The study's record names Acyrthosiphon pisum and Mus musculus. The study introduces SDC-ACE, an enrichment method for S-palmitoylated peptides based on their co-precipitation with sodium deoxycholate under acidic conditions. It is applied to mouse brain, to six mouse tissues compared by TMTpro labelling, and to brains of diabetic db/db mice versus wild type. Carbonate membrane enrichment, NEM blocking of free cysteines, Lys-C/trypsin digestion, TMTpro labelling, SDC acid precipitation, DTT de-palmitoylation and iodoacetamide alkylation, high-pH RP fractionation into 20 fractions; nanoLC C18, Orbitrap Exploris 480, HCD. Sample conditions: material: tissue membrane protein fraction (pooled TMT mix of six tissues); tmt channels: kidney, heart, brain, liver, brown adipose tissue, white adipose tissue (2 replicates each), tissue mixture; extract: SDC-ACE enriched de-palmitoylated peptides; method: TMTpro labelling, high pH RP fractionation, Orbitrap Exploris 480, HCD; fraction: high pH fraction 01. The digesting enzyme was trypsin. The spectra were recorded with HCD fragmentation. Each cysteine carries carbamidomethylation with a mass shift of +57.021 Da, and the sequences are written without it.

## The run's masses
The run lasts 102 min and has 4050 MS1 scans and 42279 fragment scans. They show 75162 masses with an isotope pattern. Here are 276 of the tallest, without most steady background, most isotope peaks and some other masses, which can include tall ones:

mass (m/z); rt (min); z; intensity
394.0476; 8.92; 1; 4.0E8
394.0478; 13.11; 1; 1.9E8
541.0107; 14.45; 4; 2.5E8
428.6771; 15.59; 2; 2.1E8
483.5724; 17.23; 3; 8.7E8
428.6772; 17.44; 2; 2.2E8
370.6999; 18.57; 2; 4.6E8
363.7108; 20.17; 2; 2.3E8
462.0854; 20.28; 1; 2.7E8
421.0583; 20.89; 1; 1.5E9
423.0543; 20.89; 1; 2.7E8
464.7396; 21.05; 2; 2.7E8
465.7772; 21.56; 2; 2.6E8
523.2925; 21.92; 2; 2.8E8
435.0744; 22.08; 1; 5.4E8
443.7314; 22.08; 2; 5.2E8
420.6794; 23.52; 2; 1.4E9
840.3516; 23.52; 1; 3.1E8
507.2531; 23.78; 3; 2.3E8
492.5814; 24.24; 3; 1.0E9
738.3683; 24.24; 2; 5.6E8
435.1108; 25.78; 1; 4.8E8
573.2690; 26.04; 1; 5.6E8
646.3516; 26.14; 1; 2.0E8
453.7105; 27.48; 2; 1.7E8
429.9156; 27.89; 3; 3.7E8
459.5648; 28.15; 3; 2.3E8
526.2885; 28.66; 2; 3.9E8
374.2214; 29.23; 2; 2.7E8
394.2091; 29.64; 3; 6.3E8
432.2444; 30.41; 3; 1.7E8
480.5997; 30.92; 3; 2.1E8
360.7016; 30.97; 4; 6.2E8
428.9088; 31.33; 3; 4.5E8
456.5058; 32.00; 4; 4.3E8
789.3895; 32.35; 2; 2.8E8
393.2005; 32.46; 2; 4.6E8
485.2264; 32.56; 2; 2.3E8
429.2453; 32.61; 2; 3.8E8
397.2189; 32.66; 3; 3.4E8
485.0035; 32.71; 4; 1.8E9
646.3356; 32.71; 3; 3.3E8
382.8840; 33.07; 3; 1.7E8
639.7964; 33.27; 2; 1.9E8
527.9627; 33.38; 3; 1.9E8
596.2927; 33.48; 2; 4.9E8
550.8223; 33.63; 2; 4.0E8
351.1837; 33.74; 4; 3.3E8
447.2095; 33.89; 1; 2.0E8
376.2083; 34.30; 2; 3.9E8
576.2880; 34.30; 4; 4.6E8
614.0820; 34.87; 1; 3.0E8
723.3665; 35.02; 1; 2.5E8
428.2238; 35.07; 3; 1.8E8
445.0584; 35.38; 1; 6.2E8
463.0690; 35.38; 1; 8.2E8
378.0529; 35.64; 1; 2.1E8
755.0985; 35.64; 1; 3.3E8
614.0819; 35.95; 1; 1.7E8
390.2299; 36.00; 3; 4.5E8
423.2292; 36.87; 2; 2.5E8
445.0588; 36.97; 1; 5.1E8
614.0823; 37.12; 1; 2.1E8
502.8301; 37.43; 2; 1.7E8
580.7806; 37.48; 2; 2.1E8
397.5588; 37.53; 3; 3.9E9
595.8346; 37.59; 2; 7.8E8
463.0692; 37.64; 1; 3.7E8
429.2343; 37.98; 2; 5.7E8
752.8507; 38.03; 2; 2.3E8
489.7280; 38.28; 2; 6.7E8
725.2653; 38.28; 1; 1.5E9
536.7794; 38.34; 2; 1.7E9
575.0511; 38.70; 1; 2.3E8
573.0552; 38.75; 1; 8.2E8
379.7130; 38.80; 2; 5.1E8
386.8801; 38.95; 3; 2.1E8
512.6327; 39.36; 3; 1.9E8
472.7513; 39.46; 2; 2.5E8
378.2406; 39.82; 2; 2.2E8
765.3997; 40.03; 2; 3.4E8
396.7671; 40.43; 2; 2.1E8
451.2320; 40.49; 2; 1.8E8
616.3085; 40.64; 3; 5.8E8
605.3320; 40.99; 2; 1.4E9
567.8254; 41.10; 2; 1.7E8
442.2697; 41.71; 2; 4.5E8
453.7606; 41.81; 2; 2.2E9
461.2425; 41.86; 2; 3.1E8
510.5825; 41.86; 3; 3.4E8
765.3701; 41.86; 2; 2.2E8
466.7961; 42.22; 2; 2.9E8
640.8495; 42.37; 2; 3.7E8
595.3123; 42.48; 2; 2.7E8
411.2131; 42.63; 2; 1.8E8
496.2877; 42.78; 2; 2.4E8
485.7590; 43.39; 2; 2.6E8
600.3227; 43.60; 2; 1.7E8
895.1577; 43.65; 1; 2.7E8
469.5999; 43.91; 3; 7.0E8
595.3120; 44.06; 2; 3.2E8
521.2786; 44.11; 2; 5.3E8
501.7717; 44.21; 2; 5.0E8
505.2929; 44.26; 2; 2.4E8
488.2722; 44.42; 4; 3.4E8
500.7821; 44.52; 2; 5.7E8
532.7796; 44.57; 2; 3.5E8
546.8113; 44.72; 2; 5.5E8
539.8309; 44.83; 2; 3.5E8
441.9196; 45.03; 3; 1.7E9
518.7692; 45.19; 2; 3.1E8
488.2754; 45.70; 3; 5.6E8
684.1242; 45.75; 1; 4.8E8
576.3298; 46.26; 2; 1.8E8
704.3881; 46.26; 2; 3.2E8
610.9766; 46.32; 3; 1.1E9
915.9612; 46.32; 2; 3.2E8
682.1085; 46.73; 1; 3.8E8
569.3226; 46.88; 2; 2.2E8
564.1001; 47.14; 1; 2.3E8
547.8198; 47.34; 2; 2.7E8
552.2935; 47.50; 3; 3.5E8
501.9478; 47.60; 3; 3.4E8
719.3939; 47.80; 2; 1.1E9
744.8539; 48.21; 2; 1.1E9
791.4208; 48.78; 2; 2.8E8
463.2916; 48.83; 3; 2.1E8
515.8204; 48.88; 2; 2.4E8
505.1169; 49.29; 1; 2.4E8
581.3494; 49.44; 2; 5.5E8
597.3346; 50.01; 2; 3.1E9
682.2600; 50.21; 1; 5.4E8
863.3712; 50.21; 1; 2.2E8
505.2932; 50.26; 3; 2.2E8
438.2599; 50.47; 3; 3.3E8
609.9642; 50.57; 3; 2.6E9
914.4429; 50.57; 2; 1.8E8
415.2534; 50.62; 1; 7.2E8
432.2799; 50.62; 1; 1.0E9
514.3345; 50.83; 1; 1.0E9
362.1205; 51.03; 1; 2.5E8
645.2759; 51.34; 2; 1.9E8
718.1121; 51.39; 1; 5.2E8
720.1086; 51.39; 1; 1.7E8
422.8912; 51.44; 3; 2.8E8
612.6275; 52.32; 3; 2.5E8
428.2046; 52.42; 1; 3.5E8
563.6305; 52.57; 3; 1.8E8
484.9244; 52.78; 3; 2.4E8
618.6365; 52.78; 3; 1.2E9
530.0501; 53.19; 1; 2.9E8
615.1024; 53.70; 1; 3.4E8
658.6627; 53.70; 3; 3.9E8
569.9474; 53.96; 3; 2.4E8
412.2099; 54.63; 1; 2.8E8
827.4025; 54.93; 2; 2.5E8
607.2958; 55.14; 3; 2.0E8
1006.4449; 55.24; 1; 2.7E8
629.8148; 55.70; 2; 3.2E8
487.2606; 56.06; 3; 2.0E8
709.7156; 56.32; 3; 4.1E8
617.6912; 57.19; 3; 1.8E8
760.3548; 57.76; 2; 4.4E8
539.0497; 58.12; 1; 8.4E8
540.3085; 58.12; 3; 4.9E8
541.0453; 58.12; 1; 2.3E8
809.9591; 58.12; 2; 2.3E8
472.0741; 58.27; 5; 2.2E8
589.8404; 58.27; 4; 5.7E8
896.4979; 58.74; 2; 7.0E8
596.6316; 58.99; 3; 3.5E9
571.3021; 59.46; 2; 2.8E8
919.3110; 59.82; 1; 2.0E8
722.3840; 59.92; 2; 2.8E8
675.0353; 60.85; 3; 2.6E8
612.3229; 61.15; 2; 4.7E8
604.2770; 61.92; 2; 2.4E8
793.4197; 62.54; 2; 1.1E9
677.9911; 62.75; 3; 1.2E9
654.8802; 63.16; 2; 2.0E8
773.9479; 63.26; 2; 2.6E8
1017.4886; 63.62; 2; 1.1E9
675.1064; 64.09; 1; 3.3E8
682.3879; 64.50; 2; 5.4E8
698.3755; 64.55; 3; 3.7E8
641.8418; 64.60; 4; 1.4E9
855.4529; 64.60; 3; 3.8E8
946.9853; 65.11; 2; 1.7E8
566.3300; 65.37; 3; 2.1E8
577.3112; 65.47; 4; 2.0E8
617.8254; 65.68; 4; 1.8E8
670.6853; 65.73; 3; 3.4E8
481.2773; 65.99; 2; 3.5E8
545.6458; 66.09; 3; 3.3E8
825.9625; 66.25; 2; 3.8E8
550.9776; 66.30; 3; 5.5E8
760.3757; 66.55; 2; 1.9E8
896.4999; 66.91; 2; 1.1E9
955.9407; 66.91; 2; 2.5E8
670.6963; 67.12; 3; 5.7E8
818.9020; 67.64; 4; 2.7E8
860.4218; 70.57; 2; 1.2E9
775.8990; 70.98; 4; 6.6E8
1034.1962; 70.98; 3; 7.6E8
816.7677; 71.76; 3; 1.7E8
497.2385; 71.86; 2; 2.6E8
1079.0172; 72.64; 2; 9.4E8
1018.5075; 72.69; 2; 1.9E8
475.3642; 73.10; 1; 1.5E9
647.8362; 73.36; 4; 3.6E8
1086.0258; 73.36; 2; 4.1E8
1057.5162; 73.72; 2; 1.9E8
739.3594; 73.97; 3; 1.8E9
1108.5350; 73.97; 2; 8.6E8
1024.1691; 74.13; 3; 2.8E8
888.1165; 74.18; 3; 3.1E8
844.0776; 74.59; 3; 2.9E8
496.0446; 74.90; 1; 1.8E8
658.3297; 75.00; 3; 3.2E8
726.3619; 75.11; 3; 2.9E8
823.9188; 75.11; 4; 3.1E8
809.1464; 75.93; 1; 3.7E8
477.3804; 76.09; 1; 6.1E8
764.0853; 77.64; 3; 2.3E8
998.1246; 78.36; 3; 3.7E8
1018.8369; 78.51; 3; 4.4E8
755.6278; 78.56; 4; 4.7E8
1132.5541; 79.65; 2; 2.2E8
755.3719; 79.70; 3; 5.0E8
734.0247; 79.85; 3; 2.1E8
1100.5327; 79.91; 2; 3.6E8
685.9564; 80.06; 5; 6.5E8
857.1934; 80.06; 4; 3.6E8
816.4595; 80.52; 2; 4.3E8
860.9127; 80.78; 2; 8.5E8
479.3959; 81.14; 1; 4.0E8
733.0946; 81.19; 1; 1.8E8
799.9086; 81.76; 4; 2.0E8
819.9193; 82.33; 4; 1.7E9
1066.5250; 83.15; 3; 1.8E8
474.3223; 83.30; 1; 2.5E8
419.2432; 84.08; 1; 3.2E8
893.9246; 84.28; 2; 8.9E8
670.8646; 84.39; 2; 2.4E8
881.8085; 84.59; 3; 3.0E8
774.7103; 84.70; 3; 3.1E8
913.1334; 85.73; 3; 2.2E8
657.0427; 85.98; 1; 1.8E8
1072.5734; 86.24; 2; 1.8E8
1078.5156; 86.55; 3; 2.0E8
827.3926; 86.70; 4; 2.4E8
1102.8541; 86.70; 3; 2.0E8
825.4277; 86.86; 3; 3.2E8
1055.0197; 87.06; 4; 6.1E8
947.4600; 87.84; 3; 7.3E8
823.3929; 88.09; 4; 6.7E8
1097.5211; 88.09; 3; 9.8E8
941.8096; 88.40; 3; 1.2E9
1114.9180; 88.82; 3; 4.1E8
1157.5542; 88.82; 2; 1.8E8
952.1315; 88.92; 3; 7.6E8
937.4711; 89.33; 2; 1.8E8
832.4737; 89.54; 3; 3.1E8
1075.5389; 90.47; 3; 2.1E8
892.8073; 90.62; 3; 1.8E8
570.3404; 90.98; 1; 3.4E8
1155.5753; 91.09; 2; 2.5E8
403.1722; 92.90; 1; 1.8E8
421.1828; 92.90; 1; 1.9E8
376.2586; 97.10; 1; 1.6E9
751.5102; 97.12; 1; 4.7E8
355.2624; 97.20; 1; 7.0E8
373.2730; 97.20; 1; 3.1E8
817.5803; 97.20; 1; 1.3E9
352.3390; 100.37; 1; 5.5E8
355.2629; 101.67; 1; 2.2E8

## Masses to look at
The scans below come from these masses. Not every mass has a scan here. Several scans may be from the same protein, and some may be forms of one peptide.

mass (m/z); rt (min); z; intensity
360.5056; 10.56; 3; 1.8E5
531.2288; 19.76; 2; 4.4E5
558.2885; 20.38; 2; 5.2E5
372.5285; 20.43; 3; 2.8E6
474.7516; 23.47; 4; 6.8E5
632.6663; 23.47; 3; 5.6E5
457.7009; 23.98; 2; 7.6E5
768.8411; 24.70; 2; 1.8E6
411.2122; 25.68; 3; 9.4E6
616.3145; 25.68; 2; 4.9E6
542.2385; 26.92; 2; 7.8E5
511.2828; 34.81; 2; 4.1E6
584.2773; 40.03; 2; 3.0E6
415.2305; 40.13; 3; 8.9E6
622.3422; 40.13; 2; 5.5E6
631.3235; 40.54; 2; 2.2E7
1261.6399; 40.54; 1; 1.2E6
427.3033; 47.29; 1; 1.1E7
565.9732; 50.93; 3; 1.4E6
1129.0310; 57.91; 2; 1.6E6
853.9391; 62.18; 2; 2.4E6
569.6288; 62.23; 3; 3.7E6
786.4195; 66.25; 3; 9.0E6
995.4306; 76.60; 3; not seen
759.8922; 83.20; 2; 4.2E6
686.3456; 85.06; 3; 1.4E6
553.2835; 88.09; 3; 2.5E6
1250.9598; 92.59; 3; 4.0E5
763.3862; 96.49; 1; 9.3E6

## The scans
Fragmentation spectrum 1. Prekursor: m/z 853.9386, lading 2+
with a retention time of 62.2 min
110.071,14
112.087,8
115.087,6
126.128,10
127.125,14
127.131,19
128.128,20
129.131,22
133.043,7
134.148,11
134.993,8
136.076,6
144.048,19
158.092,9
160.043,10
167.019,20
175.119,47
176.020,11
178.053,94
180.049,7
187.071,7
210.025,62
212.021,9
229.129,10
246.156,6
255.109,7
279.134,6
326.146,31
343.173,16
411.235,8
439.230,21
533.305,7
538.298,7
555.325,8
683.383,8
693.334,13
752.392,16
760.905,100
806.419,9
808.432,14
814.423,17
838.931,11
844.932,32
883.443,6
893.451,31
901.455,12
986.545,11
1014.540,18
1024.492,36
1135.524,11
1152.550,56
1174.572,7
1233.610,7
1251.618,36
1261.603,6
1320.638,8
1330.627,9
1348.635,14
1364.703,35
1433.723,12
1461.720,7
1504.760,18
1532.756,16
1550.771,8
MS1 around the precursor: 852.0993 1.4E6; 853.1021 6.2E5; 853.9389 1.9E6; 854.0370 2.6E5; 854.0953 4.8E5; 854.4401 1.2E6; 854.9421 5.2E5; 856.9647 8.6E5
Explained peaks: 175.12 y1+ +R, 246.16 y2+ +A, 533.31 y5+ +SSL, 693.33 y6+ +C, 806.42 y7+ +I, 893.45 y8+ +S, 1024.49 y9+ +M, 1152.55 y10+ +Q, 1251.62 y11+ +V, 1364.70 y12+ +L, 760.91 y13++ +R, 187.07 b2+ +AD, 343.17 b3+ +R, 555.33 b5+ +LV, 683.38 b6+ +Q, 814.42 b7+ +M, 901.46 b8+ +S, 1014.54 b9+ +I, 1174.57 b10+ +C, 1261.60 b11+ +S, 1348.64 b12+ +S, 1461.72 b13+ +L, 1532.76 b14+ +A, 158.09 y1-NH3+, 229.13 y2-NH3+, 1135.52 y10-NH3+, 1233.61 y11-H2O+, 752.39 y13-NH3++, 326.15 b3-NH3+, 439.23 b4-NH3+, 538.30 b5-NH3+, 883.44 b8-H2O+, 1330.63 b12-H2O+, 986.55 a9+, 1320.64 a12+, 1433.72 a13+, 1504.76 a14+, 844.93 precursor-H2O++, 112.09 imm. R-NH3, 133.04 imm. C(cam)
Candidate: ADRLVQMSICSSLAR
How sure: 99%
From: 3'(2'),5'-bisphosphate nucleotidase 1 (Bpnt1, Q9Z0S1)

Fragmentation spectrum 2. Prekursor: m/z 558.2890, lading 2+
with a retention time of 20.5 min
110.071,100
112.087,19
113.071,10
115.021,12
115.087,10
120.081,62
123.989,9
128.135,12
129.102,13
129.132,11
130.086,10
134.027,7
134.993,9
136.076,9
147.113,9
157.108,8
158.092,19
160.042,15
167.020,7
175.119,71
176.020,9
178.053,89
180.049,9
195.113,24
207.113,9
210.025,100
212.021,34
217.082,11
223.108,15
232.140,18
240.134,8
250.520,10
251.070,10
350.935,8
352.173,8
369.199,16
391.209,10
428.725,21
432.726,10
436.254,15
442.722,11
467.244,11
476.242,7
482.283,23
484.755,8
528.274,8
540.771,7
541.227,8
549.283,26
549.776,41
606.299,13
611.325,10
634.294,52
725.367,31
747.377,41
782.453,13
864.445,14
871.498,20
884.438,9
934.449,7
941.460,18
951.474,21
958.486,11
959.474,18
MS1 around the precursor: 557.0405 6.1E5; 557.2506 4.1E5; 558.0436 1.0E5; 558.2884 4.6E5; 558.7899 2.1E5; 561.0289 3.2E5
Explained peaks: 175.12 y1+ +R, 232.14 y2+ +G, 369.20 y3+ +H, 482.28 y4+ +I, 611.33 y5+ +E, 725.37 y6+ +N, 484.76 y8++ +SR, 391.21 b3+ +FSR, 634.29 b5+ +NE, 747.38 b6+ +I, 884.44 b7+ +H, 442.72 b7++, 941.46 b8+ +G, 157.11 y1-H2O+, 158.09 y1-NH3+, 352.17 y3-NH3+, 864.45 y7-NH3+, 432.73 y7-NH3++, 951.47 y8-NH3+, 476.24 y8-NH3++, 207.11 a2+, 606.30 a5+, 549.28 precursor-H2O++, 549.78 precursor-NH3++, 110.07 imm. H, 112.09 imm. R-NH3, 120.08 imm. F
Candidate: FSRNEIHGR
How sure: 99%
From: Raftlin (Rftn1, Q6A0D4)

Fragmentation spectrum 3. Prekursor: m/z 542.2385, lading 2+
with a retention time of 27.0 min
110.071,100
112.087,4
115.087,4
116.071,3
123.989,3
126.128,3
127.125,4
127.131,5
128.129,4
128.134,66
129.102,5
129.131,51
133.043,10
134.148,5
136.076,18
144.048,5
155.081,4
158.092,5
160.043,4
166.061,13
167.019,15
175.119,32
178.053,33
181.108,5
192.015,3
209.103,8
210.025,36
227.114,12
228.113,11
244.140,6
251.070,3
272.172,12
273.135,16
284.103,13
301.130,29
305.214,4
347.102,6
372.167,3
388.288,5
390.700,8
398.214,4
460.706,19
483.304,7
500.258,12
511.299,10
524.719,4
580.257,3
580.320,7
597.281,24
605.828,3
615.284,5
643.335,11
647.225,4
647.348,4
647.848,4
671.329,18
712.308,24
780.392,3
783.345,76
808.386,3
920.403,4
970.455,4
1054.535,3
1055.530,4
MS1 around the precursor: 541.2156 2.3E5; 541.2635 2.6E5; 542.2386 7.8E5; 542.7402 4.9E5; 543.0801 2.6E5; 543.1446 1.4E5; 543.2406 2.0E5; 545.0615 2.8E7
Explained peaks: 175.12 y1+ +R, 597.28 y4+ +CYV, 712.31 y5+ +D, 783.35 y6+ +A, 920.40 y7+ +H, 460.71 y7++, 301.13 b2+ +YH, 372.17 b3+ +A, 647.23 b5+ +DC, 158.09 y1-NH3+, 580.26 y4-NH3+, 273.14 a2+, 181.11 HA-CO internal, 209.10 HA internal, 347.10 ADC internal, 110.07 imm. H, 112.09 imm. R-NH3, 133.04 imm. C(cam), 136.08 imm. Y
Candidate: YHADCYVR
How sure: 99%
From: 1-acyl-sn-glycerol-3-phosphate acyltransferase delta (Agpat4, Q8K4X7)

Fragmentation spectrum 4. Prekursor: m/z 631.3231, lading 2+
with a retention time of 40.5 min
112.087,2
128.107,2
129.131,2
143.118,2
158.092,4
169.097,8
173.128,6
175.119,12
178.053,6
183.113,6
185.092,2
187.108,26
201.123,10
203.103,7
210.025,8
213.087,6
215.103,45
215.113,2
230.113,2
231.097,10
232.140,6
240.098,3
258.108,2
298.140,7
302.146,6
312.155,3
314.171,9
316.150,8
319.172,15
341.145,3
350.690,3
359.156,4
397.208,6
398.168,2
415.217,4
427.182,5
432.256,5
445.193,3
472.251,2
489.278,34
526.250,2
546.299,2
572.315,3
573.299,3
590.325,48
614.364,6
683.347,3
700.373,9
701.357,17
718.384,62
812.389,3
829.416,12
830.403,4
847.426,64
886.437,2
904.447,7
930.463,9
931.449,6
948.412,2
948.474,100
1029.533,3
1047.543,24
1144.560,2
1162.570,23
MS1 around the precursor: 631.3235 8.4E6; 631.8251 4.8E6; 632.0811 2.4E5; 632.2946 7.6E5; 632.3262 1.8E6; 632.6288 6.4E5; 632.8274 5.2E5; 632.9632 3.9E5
Explained peaks: 175.12 y1+ +R, 232.14 y2+ +G, 319.17 y3+ +S, 432.26 y4+ +L, 489.28 y5+ +G, 590.33 y6+ +T, 718.38 y7+ +Q, 847.43 y8+ +E, 948.47 y9+ +T, 1047.54 y10+ +V, 1162.57 y11+ +D, 215.10 b2+ +VD, 314.17 b3+ +V, 415.22 b4+ +T, 158.09 y1-NH3+, 215.11 y2-NH3+, 302.15 y3-NH3+, 472.25 y5-NH3+, 572.32 y6-H2O+, 573.30 y6-NH3+, 700.37 y7-H2O+, 701.36 y7-NH3+, 350.69 y7-H2O++, 829.42 y8-H2O+, 930.46 y9-H2O+, 931.45 y9-NH3+, 1029.53 y10-H2O+, 1144.56 y11-H2O+, 397.21 b4-H2O+, 526.25 b5-H2O+, 187.11 a2+, 173.13 VT-CO internal, 183.11 VT-H2O internal, 201.12 VT internal, 203.10 TE-CO internal, 213.09 TE-H2O internal, 230.11 QT internal, 231.10 TE internal, 240.10 EQ-H2O internal, 258.11 EQ internal, 298.14 DVT-H2O internal, 316.15 DVT internal, 341.15 TEQ-H2O internal, 359.16 TEQ internal, 445.19 DVTE internal, 112.09 imm. R-NH3
Candidate: VDVTEQTGLSGR
How sure: 99%
From: Thioredoxin-related transmembrane protein 1 (Tmx1, Q8VBT0)

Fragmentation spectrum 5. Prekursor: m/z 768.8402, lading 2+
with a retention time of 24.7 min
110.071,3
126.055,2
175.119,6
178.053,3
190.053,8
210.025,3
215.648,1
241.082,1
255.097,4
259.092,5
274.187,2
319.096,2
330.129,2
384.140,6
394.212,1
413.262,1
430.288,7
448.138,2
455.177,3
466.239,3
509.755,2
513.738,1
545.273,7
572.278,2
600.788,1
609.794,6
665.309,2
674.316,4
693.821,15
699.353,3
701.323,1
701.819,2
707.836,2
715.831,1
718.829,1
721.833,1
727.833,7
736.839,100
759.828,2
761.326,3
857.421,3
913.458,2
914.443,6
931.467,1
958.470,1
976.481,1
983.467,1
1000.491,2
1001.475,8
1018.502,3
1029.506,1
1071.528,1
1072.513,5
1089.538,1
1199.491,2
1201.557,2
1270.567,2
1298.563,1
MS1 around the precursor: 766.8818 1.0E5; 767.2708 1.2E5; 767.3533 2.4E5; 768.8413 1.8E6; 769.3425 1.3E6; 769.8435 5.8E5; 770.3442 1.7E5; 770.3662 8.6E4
Explained peaks: 175.12 y1+ +R, 274.19 y2+ +V, 430.29 y3+ +R, 394.21 y7++, 931.47 y9+ +GS, 466.24 y9++, 1018.50 y10+ +S, 509.76 y10++, 1089.54 y11+ +A, 545.27 y11++, 609.79 y12++ +E, 674.32 y13++ +E, 190.05 b1+ +(ac)-M(ox), 319.10 b2+ +E, 448.14 b3+ +E, 413.26 y3-NH3+, 699.35 y6-NH3+, 857.42 y8-NH3+, 913.46 y9-H2O+, 914.44 y9-NH3+, 1000.49 y10-H2O+, 1001.48 y10-NH3+, 1071.53 y11-H2O+, 1072.51 y11-NH3+, 1201.56 y12-NH3+, 600.79 y12-H2O++, 665.31 y13-H2O++, 255.10 b2-CH4SO+, 384.14 b3-CH4SO+, 455.18 b4-CH4SO+, 1199.49 b12-CH4SO+, 1298.56 b13-CH4SO+, 736.84 precursor-CH4SO++, 759.83 precursor-H2O++, 330.13 EEA internal
Candidate: (ac)-M(ox)EEASGSAGNDRVR
How sure: 99%
From: Vesicle-associated membrane protein 8 (Vamp8, O70404)

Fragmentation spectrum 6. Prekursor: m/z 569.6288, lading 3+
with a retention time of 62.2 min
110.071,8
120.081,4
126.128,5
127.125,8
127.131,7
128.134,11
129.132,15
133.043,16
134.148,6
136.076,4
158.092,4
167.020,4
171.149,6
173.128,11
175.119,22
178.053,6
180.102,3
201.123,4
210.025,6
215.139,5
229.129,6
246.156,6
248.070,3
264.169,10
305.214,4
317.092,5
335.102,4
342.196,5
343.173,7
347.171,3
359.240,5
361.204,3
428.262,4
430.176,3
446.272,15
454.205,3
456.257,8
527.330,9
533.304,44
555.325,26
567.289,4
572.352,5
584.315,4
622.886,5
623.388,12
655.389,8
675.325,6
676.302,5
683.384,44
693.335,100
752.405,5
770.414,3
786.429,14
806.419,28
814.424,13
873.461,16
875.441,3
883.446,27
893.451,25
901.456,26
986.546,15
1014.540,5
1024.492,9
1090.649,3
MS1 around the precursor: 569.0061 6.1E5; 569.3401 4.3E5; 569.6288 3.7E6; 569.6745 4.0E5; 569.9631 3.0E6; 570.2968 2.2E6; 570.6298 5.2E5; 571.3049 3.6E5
Same neutral mass as scan 1, in a different charge state and at about the same time. The peaks in common include that scan's b9+, y1+, y2+, y5+, y6+, y7+, y8+ and y9+.
Explained peaks: 175.12 y1+ +R, 246.16 y2+ +A, 359.24 y3+ +L, 446.27 y4+ +S, 533.30 y5+ +S, 693.34 y6+ +C, 347.17 y6++, 806.42 y7+ +I, 893.45 y8+ +S, 1024.49 y9+ +M, 343.17 b3+ +ADR, 456.26 b4+ +L, 555.33 b5+ +V, 683.38 b6+ +Q, 342.20 b6++, 814.42 b7+ +M, 901.46 b8+ +S, 1014.54 b9+ +I, 158.09 y1-NH3+, 229.13 y2-NH3+, 428.26 y4-H2O+, 675.33 y6-H2O+, 676.30 y6-NH3+, 875.44 y8-H2O+, 883.45 b8-H2O+, 527.33 a5+, 655.39 a6+, 786.43 a7+, 873.46 a8+, 986.55 a9+, 173.13 SI-CO internal, 201.12 SI internal, 248.07 CS internal, 317.09 CSS-H2O internal, 335.10 CSS internal, 133.04 imm. C(cam)
Candidate: ADRLVQMSICSSLAR
How sure: 99%
From: 3'(2'),5'-bisphosphate nucleotidase 1 (Bpnt1, Q9Z0S1)

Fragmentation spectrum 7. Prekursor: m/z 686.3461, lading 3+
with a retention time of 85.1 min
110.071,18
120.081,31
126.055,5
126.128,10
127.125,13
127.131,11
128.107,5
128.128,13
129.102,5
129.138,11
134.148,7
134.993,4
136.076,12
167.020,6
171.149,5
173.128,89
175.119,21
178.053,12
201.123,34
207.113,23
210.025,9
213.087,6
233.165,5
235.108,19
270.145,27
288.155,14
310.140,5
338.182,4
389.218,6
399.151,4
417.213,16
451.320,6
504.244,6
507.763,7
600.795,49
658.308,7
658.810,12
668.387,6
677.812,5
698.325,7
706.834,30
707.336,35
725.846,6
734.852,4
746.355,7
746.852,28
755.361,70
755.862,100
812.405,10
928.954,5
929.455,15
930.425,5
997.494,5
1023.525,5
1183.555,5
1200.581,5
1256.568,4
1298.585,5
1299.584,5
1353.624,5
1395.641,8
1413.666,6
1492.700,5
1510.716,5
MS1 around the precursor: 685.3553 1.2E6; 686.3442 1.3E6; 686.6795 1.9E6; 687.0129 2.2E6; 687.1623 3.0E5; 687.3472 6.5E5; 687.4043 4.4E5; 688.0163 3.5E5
Explained peaks: 175.12 y1+ +R, 338.18 y2+ +Y, 507.76 y7++, 1200.58 y9+ +GE, 600.80 y9++, 658.31 y10++ +D, 706.83 y11++ +P, 755.36 y12++ +P, 928.95 y15++ +SFI, 201.12 b2+ +SI, 288.16 b3+ +S, 997.49 y7-NH3+, 1183.56 y9-NH3+, 1298.59 y10-NH3+, 1395.64 y11-NH3+, 698.33 y11-NH3++, 1492.70 y12-NH3+, 746.36 y12-H2O++, 746.85 y12-NH3++, 270.15 b3-H2O+, 417.21 b4-H2O+, 173.13 a2+, 207.11 SF-CO internal, 213.09 PD internal, 235.11 SF internal, 310.14 PPD internal, 399.15 PDGE internal, 120.08 imm. F, 136.08 imm. Y, 707.34 y11++ isotope, 755.86 y12++ isotope, 1299.58 y10-NH3+ isotope
Candidate: SISFIPPDGEFELMRYR
How sure: 99%
From: AP-2 complex subunit mu (Ap2m1, P84091)

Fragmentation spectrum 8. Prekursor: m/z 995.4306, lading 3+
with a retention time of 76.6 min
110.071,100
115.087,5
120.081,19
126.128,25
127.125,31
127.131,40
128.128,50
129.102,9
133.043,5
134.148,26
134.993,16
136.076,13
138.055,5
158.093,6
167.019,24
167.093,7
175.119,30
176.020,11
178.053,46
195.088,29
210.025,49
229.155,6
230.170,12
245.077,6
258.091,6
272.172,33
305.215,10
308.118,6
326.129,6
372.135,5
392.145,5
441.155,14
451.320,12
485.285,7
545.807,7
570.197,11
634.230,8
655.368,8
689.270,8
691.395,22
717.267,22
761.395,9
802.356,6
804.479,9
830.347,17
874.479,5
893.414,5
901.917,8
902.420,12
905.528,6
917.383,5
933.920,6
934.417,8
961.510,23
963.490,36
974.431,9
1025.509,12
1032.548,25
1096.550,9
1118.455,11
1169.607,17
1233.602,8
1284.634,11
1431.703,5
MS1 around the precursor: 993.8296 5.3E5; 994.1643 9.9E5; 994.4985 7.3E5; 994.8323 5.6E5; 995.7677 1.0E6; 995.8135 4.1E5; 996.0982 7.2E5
Explained peaks: 175.12 y1+ +R, 1025.51 y8+, 1096.55 y9+ +A, 1233.60 y10+ +H, 933.92 y15++, 195.09 b2+ +HG, 326.13 b3+ +M, 441.16 b4+ +D, 570.20 b5+ +E, 717.27 b6+ +F, 830.35 b7+ +I, 917.38 b8+ +S, 1118.46 b10+ +SN, 158.09 y1-NH3+, 485.29 y4-CH4SO+, 761.40 y6-CH4SO+, 874.48 y7-CH4SO+, 961.51 y8-CH4SO+, 1032.55 y9-CH4SO+, 1169.61 y10-CH4SO+, 1284.63 y11-CH4SO+, 1431.70 y12-CH4SO+, 901.92 y15-CH4SO++, 308.12 b3-H2O+, 167.09 a2+, 689.27 a6+, 802.36 a7+, 372.14 NPC internal, 392.15 DEF internal, 634.23 PCNFD internal, 110.07 imm. H, 120.08 imm. F, 133.04 imm. C(cam), 902.42 y15-CH4SO++ isotope, 934.42 y15++ isotope
Candidate: HGMDEFISSNPCNFDHASLFEM(ox)VQR
How sure: 99%
From: Calcium-dependent secretion activator 1 (Cadps, Q80TJ1)

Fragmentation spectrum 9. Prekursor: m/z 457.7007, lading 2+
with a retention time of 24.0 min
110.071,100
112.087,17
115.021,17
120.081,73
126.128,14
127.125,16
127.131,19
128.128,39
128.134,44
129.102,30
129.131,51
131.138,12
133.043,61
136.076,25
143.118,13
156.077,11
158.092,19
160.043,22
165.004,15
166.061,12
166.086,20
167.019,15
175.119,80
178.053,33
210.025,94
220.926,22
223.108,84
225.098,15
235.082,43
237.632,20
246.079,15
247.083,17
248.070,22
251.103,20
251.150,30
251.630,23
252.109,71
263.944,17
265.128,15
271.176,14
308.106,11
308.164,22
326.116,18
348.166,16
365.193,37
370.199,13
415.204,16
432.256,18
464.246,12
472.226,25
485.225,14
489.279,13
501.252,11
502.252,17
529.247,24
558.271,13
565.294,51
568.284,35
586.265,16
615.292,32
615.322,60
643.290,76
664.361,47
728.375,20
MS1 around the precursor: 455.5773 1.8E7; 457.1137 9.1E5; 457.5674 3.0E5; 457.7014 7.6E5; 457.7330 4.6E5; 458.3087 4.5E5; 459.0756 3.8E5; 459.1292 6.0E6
Explained peaks: 166.09 y1+ +F, 326.12 y2+ +C, 252.11 b2+ +NH, 365.19 b3+ +I, 502.25 b4+ +H, 251.63 b4++, 308.11 y2-H2O+, 235.08 b2-NH3+, 348.17 b3-NH3+, 485.23 b4-NH3+, 110.07 imm. H, 120.08 imm. F, 133.04 imm. C(cam)
Candidate: NHIHSCF
How sure: 95%
From: Atlastin-3 (Atl3, Q91YH5)

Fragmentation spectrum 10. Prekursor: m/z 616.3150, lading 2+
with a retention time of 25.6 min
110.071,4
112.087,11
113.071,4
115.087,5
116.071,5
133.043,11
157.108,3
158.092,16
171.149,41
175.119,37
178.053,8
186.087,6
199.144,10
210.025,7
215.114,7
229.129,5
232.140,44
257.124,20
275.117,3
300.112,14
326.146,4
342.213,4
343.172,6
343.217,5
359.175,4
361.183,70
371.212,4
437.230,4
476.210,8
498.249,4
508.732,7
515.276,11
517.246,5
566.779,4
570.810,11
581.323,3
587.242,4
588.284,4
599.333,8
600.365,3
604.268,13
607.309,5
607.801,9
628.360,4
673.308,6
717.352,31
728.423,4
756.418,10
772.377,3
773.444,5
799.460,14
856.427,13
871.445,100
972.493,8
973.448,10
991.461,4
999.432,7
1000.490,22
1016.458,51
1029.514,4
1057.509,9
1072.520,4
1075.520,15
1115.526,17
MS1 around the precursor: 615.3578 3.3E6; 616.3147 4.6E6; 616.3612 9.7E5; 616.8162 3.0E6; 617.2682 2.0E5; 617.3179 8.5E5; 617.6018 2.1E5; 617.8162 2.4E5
Explained peaks: 175.12 y1+ +R, 232.14 y2+ +G, 361.18 y3+ +E, 476.21 y4+ +D, 604.27 y5+ +Q, 717.35 y6+ +L, 437.23 y7++ +R, 517.25 y8++ +C, 566.78 y9++ +V, 199.14 b2+ +VV, 359.18 b3+ +C, 515.28 b4+ +R, 628.36 b5+ +L, 756.42 b6+ +Q, 871.45 b7+ +D, 1000.49 b8+ +E, 1057.51 b9+ +G, 157.11 y1-H2O+, 158.09 y1-NH3+, 215.11 y2-NH3+, 343.17 y3-H2O+, 587.24 y5-NH3+, 856.43 y7-NH3+, 1016.46 y8-NH3+, 508.73 y8-NH3++, 1115.53 y9-NH3+, 498.25 b4-NH3+, 171.15 a2+, 600.37 a5+, 728.42 a6+, 972.49 a8+, 1029.51 a9+, 607.31 precursor-H2O++, 607.80 precursor-NH3++, 112.09 imm. R-NH3, 133.04 imm. C(cam)
Candidate: VVCRLQDEGR
How sure: 99%
From: L-serine dehydratase/L-threonine deaminase (Sds, Q8VBT2)

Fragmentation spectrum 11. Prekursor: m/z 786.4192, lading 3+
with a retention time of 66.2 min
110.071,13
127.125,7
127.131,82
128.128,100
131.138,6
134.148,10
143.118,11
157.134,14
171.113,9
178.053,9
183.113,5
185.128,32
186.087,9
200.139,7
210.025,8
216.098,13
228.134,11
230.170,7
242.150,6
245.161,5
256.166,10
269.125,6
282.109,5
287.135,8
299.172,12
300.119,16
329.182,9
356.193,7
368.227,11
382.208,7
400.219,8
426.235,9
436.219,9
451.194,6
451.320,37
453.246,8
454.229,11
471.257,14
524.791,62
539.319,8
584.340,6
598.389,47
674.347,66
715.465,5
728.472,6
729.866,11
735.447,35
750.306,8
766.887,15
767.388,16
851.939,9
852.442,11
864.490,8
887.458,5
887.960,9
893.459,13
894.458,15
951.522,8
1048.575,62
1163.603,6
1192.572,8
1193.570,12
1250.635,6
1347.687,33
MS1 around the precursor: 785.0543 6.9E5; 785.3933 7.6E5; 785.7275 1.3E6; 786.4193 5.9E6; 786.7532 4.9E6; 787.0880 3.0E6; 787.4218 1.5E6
Explained peaks: nothing assigned
Candidate: unknown

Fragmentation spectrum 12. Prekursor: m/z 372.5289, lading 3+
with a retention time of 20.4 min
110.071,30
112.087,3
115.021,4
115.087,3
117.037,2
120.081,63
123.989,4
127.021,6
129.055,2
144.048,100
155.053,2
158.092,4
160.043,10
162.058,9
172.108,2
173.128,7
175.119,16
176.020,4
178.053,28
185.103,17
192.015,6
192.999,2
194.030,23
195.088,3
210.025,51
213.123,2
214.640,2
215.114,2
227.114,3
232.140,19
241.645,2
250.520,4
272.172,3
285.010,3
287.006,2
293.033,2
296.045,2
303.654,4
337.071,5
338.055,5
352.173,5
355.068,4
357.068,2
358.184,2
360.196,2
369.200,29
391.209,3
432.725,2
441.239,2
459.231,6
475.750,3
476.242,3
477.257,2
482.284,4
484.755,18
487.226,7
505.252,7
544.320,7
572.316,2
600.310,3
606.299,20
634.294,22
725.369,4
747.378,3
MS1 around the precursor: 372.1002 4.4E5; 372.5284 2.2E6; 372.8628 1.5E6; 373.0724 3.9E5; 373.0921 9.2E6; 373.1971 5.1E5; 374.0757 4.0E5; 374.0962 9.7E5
Same neutral mass as scan 2, in a different charge state and at about the same time. The peaks in common include that scan's b5+, b6+, y1+, y2+, y3+, y4+, y6+ and y8++.
Explained peaks: 175.12 y1+ +R, 232.14 y2+ +G, 369.20 y3+ +H, 185.10 y3++, 482.28 y4+ +I, 241.65 y4++, 725.37 y6+ +NE, 441.24 y7++ +R, 484.76 y8++ +S, 391.21 b3+ +FSR, 505.25 b4+ +N, 634.29 b5+ +E, 747.38 b6+ +I, 158.09 y1-NH3+, 215.11 y2-NH3+, 352.17 y3-NH3+, 432.73 y7-NH3++, 475.75 y8-H2O++, 476.24 y8-NH3++, 477.26 a4+, 606.30 a5+, 195.09 HG internal, 358.18 SRN internal, 487.23 SRNE internal, 110.07 imm. H, 112.09 imm. R-NH3, 120.08 imm. F
Candidate: FSRNEIHGR
How sure: 99%
From: Raftlin (Rftn1, Q6A0D4)

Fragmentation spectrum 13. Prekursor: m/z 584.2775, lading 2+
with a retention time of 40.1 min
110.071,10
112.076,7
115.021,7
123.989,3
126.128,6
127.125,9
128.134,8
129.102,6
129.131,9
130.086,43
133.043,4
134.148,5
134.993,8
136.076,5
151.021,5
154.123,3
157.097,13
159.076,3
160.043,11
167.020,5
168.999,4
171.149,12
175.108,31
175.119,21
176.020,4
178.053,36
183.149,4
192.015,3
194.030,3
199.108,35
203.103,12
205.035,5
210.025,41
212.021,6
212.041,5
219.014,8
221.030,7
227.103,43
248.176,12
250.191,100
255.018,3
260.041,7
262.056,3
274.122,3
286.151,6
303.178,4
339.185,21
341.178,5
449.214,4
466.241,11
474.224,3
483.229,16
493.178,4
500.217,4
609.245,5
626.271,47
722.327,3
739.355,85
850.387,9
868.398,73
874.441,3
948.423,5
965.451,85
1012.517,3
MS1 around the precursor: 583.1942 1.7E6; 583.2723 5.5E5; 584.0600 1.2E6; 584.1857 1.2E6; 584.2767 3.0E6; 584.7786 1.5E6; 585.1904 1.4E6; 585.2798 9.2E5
Explained peaks: 175.12 y1+ +R, 303.18 y2+ +Q, 466.24 y3+ +Y, 626.27 y4+ +C, 739.36 y5+ +I, 868.40 y6+ +E, 965.45 y7+ +P, 483.23 y7++, 203.10 b2+ +TT, 286.15 y2-NH3+, 449.21 y3-NH3+, 609.25 y4-NH3+, 722.33 y5-NH3+, 850.39 y6-H2O+, 948.42 y7-NH3+, 474.22 y7-H2O++, 175.11 a2+, 199.11 TP internal, 227.10 PE internal, 274.12 IC internal, 500.22 PEIC internal, 133.04 imm. C(cam), 136.08 imm. Y
Candidate: TTPEICYQR
How sure: 99%
From: Thymidine kinase 2, mitochondrial (Tk2, Q9R088)

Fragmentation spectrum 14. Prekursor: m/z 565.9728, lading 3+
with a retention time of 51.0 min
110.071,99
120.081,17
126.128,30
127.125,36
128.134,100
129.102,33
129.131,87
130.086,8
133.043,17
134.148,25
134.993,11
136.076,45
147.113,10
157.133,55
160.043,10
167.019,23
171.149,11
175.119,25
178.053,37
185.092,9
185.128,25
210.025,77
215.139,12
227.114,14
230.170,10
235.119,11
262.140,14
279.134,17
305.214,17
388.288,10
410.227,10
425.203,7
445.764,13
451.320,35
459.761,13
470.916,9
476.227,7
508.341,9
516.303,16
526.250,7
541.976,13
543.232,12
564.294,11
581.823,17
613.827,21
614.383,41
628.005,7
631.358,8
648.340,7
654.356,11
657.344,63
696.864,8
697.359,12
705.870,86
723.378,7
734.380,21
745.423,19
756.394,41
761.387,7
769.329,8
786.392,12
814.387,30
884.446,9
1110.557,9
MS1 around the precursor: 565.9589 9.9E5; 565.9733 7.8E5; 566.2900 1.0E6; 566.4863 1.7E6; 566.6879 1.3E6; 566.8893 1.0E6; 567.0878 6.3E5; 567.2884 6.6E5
Explained peaks: 175.12 y1+ +R, 884.45 y8+, 564.29 y10++ +SR, 613.83 y11++ +V, 657.34 y12++ +S, 705.87 y13++ +P, 470.92 y13+++, 756.39 y14++ +T, 185.13 b2+ +AI, 1110.56 y10-NH3+, 648.34 y12-H2O++, 696.86 y13-H2O++, 697.36 y13-NH3++, 157.13 a2+, 120.08 imm. F
Candidate: AITPSVSRTSFTSVSR
How sure: 90%
From: Keratin, type II cytoskeletal 5 (KRT5, P13647, Homo sapiens) (or a close relative), a common contaminant

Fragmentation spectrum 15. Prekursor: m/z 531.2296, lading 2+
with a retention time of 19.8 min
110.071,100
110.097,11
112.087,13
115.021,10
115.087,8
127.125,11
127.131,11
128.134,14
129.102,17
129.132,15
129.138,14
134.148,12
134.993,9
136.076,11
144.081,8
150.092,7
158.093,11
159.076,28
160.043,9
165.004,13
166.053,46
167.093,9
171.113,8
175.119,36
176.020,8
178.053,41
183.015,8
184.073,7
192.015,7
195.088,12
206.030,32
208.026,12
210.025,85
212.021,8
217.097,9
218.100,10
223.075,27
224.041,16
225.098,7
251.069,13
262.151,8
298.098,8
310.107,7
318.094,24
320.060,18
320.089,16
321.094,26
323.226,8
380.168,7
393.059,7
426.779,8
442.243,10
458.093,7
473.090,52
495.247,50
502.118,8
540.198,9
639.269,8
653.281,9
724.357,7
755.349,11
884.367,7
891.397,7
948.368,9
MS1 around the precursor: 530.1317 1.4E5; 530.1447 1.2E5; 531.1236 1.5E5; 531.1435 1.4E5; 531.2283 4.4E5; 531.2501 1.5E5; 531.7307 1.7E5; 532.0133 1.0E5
Explained peaks: 166.05 y1+ +M(ox), 223.08 y2+ +G, 310.11 y3+ +S, 948.37 y9+, 171.11 b2+ +IG, 653.28 b6+, 159.08 y2-CH4SO+, 884.37 y9-CH4SO+, 110.07 imm. H
Candidate: IGQGHCVSGM(ox)
How sure: 75%
From: Fibrillin-1 (Fbn1, Q61554), if the peptide is right

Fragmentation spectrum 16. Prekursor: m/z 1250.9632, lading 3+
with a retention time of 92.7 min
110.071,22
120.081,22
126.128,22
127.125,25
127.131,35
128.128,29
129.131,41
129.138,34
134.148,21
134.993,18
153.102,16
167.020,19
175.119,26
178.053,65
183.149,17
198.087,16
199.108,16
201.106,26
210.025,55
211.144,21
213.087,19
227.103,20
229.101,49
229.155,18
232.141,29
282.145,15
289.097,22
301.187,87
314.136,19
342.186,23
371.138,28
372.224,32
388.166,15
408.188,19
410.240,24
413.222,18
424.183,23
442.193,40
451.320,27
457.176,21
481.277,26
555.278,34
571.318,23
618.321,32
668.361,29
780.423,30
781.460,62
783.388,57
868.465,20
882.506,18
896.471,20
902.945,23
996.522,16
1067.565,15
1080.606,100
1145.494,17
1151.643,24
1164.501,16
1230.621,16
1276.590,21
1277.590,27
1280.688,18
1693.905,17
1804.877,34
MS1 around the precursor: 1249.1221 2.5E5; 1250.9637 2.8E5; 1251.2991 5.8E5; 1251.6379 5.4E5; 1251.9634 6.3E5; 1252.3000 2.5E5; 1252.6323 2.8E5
Explained peaks: 301.19 y3+ +PGK, 372.22 y4+ +A, 571.32 y6+ +AQ, 781.46 y8+ +PL, 882.51 y9+ +T, 1080.61 y11+ +PT, 1151.64 y12+ +A, 1280.69 y13+ +E, 1276.59 b12+, 1145.49 b11-H2O+, 314.14 PES internal, 342.19 PML internal, 410.24 PLAQ internal, 413.22 PMLA internal, 442.19 PDTQ internal, 481.28 PLAQA internal, 555.28 PDTQL internal, 668.36 PDTQLL internal, 120.08 imm. F, 1277.59 b12+ isotope
Candidate: FCSGDLGPESILPDTQLLDPMLAEAPTTPLAQAPGK
How sure: 90%
From: Long-chain fatty acid transport protein 1 (Slc27a1, Q60714)

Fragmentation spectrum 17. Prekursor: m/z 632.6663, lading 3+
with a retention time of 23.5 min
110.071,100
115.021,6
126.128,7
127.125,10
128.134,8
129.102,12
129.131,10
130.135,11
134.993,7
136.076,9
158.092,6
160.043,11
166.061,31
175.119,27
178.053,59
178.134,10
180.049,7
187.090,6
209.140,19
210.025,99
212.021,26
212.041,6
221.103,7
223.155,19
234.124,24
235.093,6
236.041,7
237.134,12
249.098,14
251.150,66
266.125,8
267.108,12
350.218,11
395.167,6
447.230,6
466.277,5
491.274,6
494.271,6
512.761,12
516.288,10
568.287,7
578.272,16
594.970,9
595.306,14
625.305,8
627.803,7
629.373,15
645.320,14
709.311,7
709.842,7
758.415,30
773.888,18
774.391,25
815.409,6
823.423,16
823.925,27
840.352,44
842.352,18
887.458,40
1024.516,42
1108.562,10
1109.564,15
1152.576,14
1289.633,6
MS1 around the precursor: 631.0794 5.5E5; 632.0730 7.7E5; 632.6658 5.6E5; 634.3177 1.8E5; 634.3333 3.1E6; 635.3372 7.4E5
Explained peaks: 175.12 y1+ +R, 516.29 y4+ +QNV, 629.37 y5+ +I, 758.42 y6+ +E, 887.46 y7+ +E, 1024.52 y8+ +H, 512.76 y8++, 1152.58 y9+ +Q, 1289.63 y10+ +H, 645.32 y10++, 709.84 y11++ +E, 773.89 y12++ +K, 823.42 y13++ +V, 594.97 y14+++ +H, 251.15 b2+ +LH, 350.22 b3+ +V, 158.09 y1-NH3+, 625.31 b10-H2O++, 223.16 a2+, 209.14 HV-CO internal, 237.13 HV internal, 249.10 EH-H2O internal, 266.13 HQ internal, 267.11 EH internal, 395.17 EHQ internal, 494.27 HVKE internal, 110.07 imm. H, 595.31 y14+++ isotope, 774.39 y12++ isotope, 823.93 y13++ isotope
Candidate: LHVKEHQHEEIQNVR
How sure: 99%
From: Atlastin-3 (Atl3, Q91YH5)

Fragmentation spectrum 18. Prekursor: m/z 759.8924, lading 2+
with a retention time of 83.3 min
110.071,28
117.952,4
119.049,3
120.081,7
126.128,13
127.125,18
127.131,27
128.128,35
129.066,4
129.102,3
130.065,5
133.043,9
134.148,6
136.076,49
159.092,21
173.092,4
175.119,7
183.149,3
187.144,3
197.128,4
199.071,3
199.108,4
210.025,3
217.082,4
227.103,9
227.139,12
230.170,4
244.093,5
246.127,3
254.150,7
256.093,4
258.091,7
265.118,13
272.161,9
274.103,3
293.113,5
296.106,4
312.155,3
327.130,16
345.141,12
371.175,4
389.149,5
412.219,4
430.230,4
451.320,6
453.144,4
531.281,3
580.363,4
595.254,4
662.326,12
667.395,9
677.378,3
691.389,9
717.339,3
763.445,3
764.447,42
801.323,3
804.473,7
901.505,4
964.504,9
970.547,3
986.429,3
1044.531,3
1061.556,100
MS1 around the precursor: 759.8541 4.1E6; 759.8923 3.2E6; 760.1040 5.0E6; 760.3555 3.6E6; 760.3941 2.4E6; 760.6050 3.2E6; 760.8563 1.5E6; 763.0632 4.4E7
Explained peaks: 175.12 y1+ +R, 691.39 y6+, 804.47 y7+ +I, 964.50 y8+ +C, 1061.56 y9+ +P, 531.28 y9++, 129.07 b2+ +AG, 244.09 b3+ +D, 345.14 b4+ +T, 1044.53 y9-NH3+, 327.13 b4-H2O+, 256.09 GDT-H2O internal, 274.10 GDT internal, 371.18 IPC internal, 717.34 PCIFQA internal, 120.08 imm. F, 133.04 imm. C(cam)
Candidate: AGDTIPCIFQAVAR
How sure: 99%
From: Long-chain fatty acid transport protein 1 (Slc27a1, Q60714)

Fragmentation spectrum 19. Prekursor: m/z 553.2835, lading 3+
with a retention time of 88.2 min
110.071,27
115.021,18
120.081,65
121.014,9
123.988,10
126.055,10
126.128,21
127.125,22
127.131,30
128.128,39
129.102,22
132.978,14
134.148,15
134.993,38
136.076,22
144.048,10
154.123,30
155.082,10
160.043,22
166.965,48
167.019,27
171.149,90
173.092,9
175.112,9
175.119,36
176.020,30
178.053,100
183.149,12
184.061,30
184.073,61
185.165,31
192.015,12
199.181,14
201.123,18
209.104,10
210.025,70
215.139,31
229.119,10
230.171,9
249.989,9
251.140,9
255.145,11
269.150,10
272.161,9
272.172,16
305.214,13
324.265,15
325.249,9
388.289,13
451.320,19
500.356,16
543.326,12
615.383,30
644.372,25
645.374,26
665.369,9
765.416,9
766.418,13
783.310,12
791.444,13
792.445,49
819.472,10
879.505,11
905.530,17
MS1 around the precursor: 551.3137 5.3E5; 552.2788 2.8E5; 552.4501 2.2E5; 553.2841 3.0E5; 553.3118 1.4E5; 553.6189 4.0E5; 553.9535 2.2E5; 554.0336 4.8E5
Explained peaks: 175.12 y1+ +R, 500.36 y4+ +LVL, 615.38 y5+ +D, 209.10 b2+ +AH, 783.31 b7+, 110.07 imm. H, 120.08 imm. F
Candidate: AHACVDEFLDLVLR
How sure: 90%
From: Perilipin-5 (Plin5, Q8BVZ1)

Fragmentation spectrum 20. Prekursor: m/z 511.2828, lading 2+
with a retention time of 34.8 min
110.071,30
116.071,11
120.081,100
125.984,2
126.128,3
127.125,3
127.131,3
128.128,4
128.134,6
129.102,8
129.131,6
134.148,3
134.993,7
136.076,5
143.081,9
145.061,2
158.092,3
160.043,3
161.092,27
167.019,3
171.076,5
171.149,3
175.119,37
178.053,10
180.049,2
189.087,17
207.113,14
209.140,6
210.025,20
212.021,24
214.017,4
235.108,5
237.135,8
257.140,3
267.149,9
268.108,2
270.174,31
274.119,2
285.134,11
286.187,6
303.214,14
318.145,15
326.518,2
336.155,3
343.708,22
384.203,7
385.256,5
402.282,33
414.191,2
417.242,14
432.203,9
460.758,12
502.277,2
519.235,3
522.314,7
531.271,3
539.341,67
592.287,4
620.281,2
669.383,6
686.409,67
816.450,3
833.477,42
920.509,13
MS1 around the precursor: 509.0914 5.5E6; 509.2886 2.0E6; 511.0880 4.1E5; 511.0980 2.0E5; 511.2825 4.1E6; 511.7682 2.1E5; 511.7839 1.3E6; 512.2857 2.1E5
Explained peaks: 175.12 y1+ +R, 303.21 y2+ +K, 402.28 y3+ +V, 539.34 y4+ +H, 270.17 y4++, 686.41 y5+ +F, 343.71 y5++, 833.48 y6+ +F, 417.24 y6++, 920.51 y7+ +S, 460.76 y7++, 189.09 b2+ +TS, 336.16 b3+ +F, 620.28 b5+ +FH, 158.09 y1-NH3+, 286.19 y2-NH3+, 385.26 y3-NH3+, 522.31 y4-NH3+, 669.38 y5-NH3+, 816.45 y6-NH3+, 171.08 b2-H2O+, 318.15 b3-H2O+, 161.09 a2+, 592.29 a5+, 502.28 precursor-H2O++, 207.11 SF-CO internal, 209.14 HV-CO internal, 235.11 SF internal, 237.14 HV internal, 257.14 FH-CO internal, 285.13 FH internal, 384.20 FHV internal, 432.20 FFH internal, 519.24 SFFH internal, 531.27 FFHV internal, 110.07 imm. H, 120.08 imm. F
Candidate: TSFFHVKR
How sure: 99%
From: AP-2 complex subunit mu (Ap2m1, P84091)

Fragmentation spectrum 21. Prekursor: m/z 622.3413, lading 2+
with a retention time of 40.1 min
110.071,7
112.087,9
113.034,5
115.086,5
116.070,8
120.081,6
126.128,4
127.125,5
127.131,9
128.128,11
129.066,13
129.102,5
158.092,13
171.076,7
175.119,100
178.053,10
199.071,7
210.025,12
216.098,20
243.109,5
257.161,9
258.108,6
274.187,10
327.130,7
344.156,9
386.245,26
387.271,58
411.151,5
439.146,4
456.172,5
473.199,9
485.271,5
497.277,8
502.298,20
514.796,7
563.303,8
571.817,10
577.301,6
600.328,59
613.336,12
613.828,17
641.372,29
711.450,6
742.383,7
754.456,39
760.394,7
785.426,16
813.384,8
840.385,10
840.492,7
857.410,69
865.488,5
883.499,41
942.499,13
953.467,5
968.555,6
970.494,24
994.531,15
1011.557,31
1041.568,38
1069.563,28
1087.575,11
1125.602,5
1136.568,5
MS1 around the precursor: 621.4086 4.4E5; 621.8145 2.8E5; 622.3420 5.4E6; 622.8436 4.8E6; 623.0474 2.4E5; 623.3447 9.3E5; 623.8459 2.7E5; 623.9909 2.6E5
Explained peaks: 175.12 y1+ +R, 274.19 y2+ +V, 387.27 y3+ +I, 502.30 y4+ +D, 386.25 y6++ +IR, 514.80 y8++ +QE, 571.82 y9++ +N, 216.10 b2+ +TN, 344.16 b3+ +Q, 473.20 b4+ +E, 742.38 b6+ +IR, 857.41 b7+ +D, 970.49 b8+ +I, 1069.56 b9+ +V, 158.09 y1-NH3+, 257.16 y2-NH3+, 485.27 y4-NH3+, 641.37 y5-NH3+, 754.46 y6-NH3+, 883.50 y7-NH3+, 1011.56 y8-NH3+, 1125.60 y9-NH3+, 563.30 y9-NH3++, 199.07 b2-NH3+, 327.13 b3-NH3+, 456.17 b4-NH3+, 840.39 b7-NH3+, 953.47 b8-NH3+, 942.50 a8+, 1041.57 a9+, 613.34 precursor-H2O++, 613.83 precursor-NH3++, 243.11 NQ internal, 258.11 QE internal, 112.09 imm. R-NH3
Candidate: TNQEIRDIVR
How sure: 99%
From: Annexin A7 (Anxa7, Q07076)

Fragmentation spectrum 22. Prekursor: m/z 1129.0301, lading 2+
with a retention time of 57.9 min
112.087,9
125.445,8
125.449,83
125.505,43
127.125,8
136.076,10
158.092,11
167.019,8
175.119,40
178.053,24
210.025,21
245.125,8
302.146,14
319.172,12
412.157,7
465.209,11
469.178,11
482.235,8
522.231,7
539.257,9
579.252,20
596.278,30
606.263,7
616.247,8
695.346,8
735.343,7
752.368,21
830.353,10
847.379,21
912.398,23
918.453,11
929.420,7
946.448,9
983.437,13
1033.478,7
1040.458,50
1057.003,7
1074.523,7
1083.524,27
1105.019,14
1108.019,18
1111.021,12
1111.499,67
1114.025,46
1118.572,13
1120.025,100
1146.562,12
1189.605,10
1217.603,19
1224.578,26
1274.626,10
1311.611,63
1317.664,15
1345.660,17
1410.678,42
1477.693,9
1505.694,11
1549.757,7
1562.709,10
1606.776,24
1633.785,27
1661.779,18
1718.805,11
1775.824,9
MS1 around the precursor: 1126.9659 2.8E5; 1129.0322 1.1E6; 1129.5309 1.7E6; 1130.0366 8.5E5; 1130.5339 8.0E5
Explained peaks: 175.12 y1+ +R, 319.17 y3+ +GS, 482.24 y4+ +Y, 539.26 y5+ +G, 596.28 y6+ +G, 695.35 y7+ +V, 752.37 y8+ +G, 912.40 y9+ +C, 983.44 y10+ +A, 1040.46 y11+ +G, 1111.50 y12+ +A, 1224.58 y13+ +L, 1311.61 y14+ +S, 1410.68 y15+ +V, 1057.00 y24++, 847.38 b11+, 946.45 b12+ +V, 1033.48 b13+ +S, 1146.56 b14+ +L, 1217.60 b15+ +A, 1274.63 b16+ +G, 1345.66 b17+ +A, 1505.69 b18+ +C, 1562.71 b19+ +G, 1661.78 b20+ +V, 1718.81 b21+ +G, 1775.82 b22+ +G, 158.09 y1-NH3+, 245.13 y2-NH3+, 302.15 y3-NH3+, 465.21 y4-NH3+, 522.23 y5-NH3+, 579.25 y6-NH3+, 735.34 y8-NH3+, 1549.76 y16-NH3+, 1606.78 y17-NH3+, 412.16 b7-H2O+, 469.18 b8-H2O+, 616.25 b9-H2O+, 830.35 b11-NH3+, 929.42 b12-NH3+, 918.45 a12+, 1118.57 a14+, 1189.61 a15+, 1317.66 a17+, 1477.69 a18+, 1633.79 a20+, 1120.03 precursor-H2O++, 112.09 imm. R-NH3, 136.08 imm. Y
Candidate: SGGGGGGGFGRVSLAGACGVGGYGSR
How sure: 99%
From: Keratin, type II cytoskeletal 5 (KRT5, P13647, Homo sapiens) (or a close relative), a common contaminant

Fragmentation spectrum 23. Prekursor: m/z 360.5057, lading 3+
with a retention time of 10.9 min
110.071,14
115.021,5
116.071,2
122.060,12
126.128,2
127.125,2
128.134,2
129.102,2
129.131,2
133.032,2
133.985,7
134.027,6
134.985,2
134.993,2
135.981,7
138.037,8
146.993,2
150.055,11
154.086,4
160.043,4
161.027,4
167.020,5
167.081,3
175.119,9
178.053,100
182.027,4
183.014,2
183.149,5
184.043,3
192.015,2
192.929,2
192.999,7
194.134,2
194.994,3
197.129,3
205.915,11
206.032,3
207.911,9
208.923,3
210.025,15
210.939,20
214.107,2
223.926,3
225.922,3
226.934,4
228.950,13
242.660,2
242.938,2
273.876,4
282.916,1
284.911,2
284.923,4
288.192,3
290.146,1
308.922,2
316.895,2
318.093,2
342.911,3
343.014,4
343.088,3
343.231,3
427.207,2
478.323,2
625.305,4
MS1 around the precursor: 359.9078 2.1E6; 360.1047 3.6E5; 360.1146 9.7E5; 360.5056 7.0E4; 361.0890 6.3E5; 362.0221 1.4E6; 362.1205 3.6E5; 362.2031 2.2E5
Explained peaks: nothing assigned
Candidate: none found

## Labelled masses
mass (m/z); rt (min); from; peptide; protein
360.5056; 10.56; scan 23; no label; -
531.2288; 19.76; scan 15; IGQGHCVSGM(ox) (uncertain); Fbn1, if the peptide is right
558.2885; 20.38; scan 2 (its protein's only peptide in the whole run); FSRNEIHGR; Rftn1 (rests on one peptide)
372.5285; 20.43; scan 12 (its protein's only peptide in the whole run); FSRNEIHGR; Rftn1 (rests on one peptide)
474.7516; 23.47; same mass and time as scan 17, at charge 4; LHVKEHQHEEIQNVR; Atl3
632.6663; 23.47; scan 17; LHVKEHQHEEIQNVR; Atl3
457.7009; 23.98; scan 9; NHIHSCF; Atl3
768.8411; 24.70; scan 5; (ac)-M(ox)EEASGSAGNDRVR; Vamp8
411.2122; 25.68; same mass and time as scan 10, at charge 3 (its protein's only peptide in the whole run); VVCRLQDEGR; Sds (rests on one peptide)
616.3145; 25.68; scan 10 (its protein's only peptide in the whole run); VVCRLQDEGR; Sds (rests on one peptide)
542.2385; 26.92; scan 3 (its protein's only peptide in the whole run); YHADCYVR; Agpat4 (rests on one peptide)
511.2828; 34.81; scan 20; TSFFHVKR; Ap2m1
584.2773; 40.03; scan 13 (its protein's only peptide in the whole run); TTPEICYQR; Tk2 (rests on one peptide)
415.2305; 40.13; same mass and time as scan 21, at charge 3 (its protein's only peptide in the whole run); TNQEIRDIVR; Anxa7 (rests on one peptide)
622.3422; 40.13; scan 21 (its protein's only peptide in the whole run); TNQEIRDIVR; Anxa7 (rests on one peptide)
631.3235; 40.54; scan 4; VDVTEQTGLSGR; Tmx1
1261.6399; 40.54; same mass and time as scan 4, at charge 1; VDVTEQTGLSGR; Tmx1
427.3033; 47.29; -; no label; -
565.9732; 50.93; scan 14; AITPSVSRTSFTSVSR; KRT5 of Homo sapiens (or a close relative), a contaminant
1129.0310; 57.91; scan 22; SGGGGGGGFGRVSLAGACGVGGYGSR; KRT5 of Homo sapiens (or a close relative), a contaminant
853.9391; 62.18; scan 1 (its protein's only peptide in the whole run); ADRLVQMSICSSLAR; Bpnt1 (rests on one peptide)
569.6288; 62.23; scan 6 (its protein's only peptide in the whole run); ADRLVQMSICSSLAR; Bpnt1 (rests on one peptide)
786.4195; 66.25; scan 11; no label; -
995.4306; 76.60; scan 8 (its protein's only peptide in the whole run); HGMDEFISSNPCNFDHASLFEM(ox)VQR; Cadps (rests on one peptide)
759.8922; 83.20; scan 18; AGDTIPCIFQAVAR; Slc27a1
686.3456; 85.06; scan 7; SISFIPPDGEFELMRYR; Ap2m1
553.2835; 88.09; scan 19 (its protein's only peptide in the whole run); AHACVDEFLDLVLR; Plin5 (rests on one peptide)
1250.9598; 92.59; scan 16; FCSGDLGPESILPDTQLLDPMLAEAPTTPLAQAPGK; Slc27a1
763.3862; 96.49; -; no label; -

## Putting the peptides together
- Scans 7 and 20: 2 peptides of AP-2 complex subunit mu (Ap2m1, P84091). These scans cover residues 53-60 and 262-278 of its 435 residues.
- Scans 9 and 17: 2 peptides of Atlastin-3 (Atl3, Q91YH5). These scans cover residues 236-257 of its 541 residues.
- Scans 14 and 22: 2 peptides of Keratin, type II cytoskeletal 5 (KRT5, P13647, Homo sapiens), a common contaminant. These scans cover residues 22-63 of its 590 residues.
- Scans 16 and 18: 2 peptides of Long-chain fatty acid transport protein 1 (Slc27a1, Q60714). These scans cover residues 74-87 and 203-238 of its 646 residues.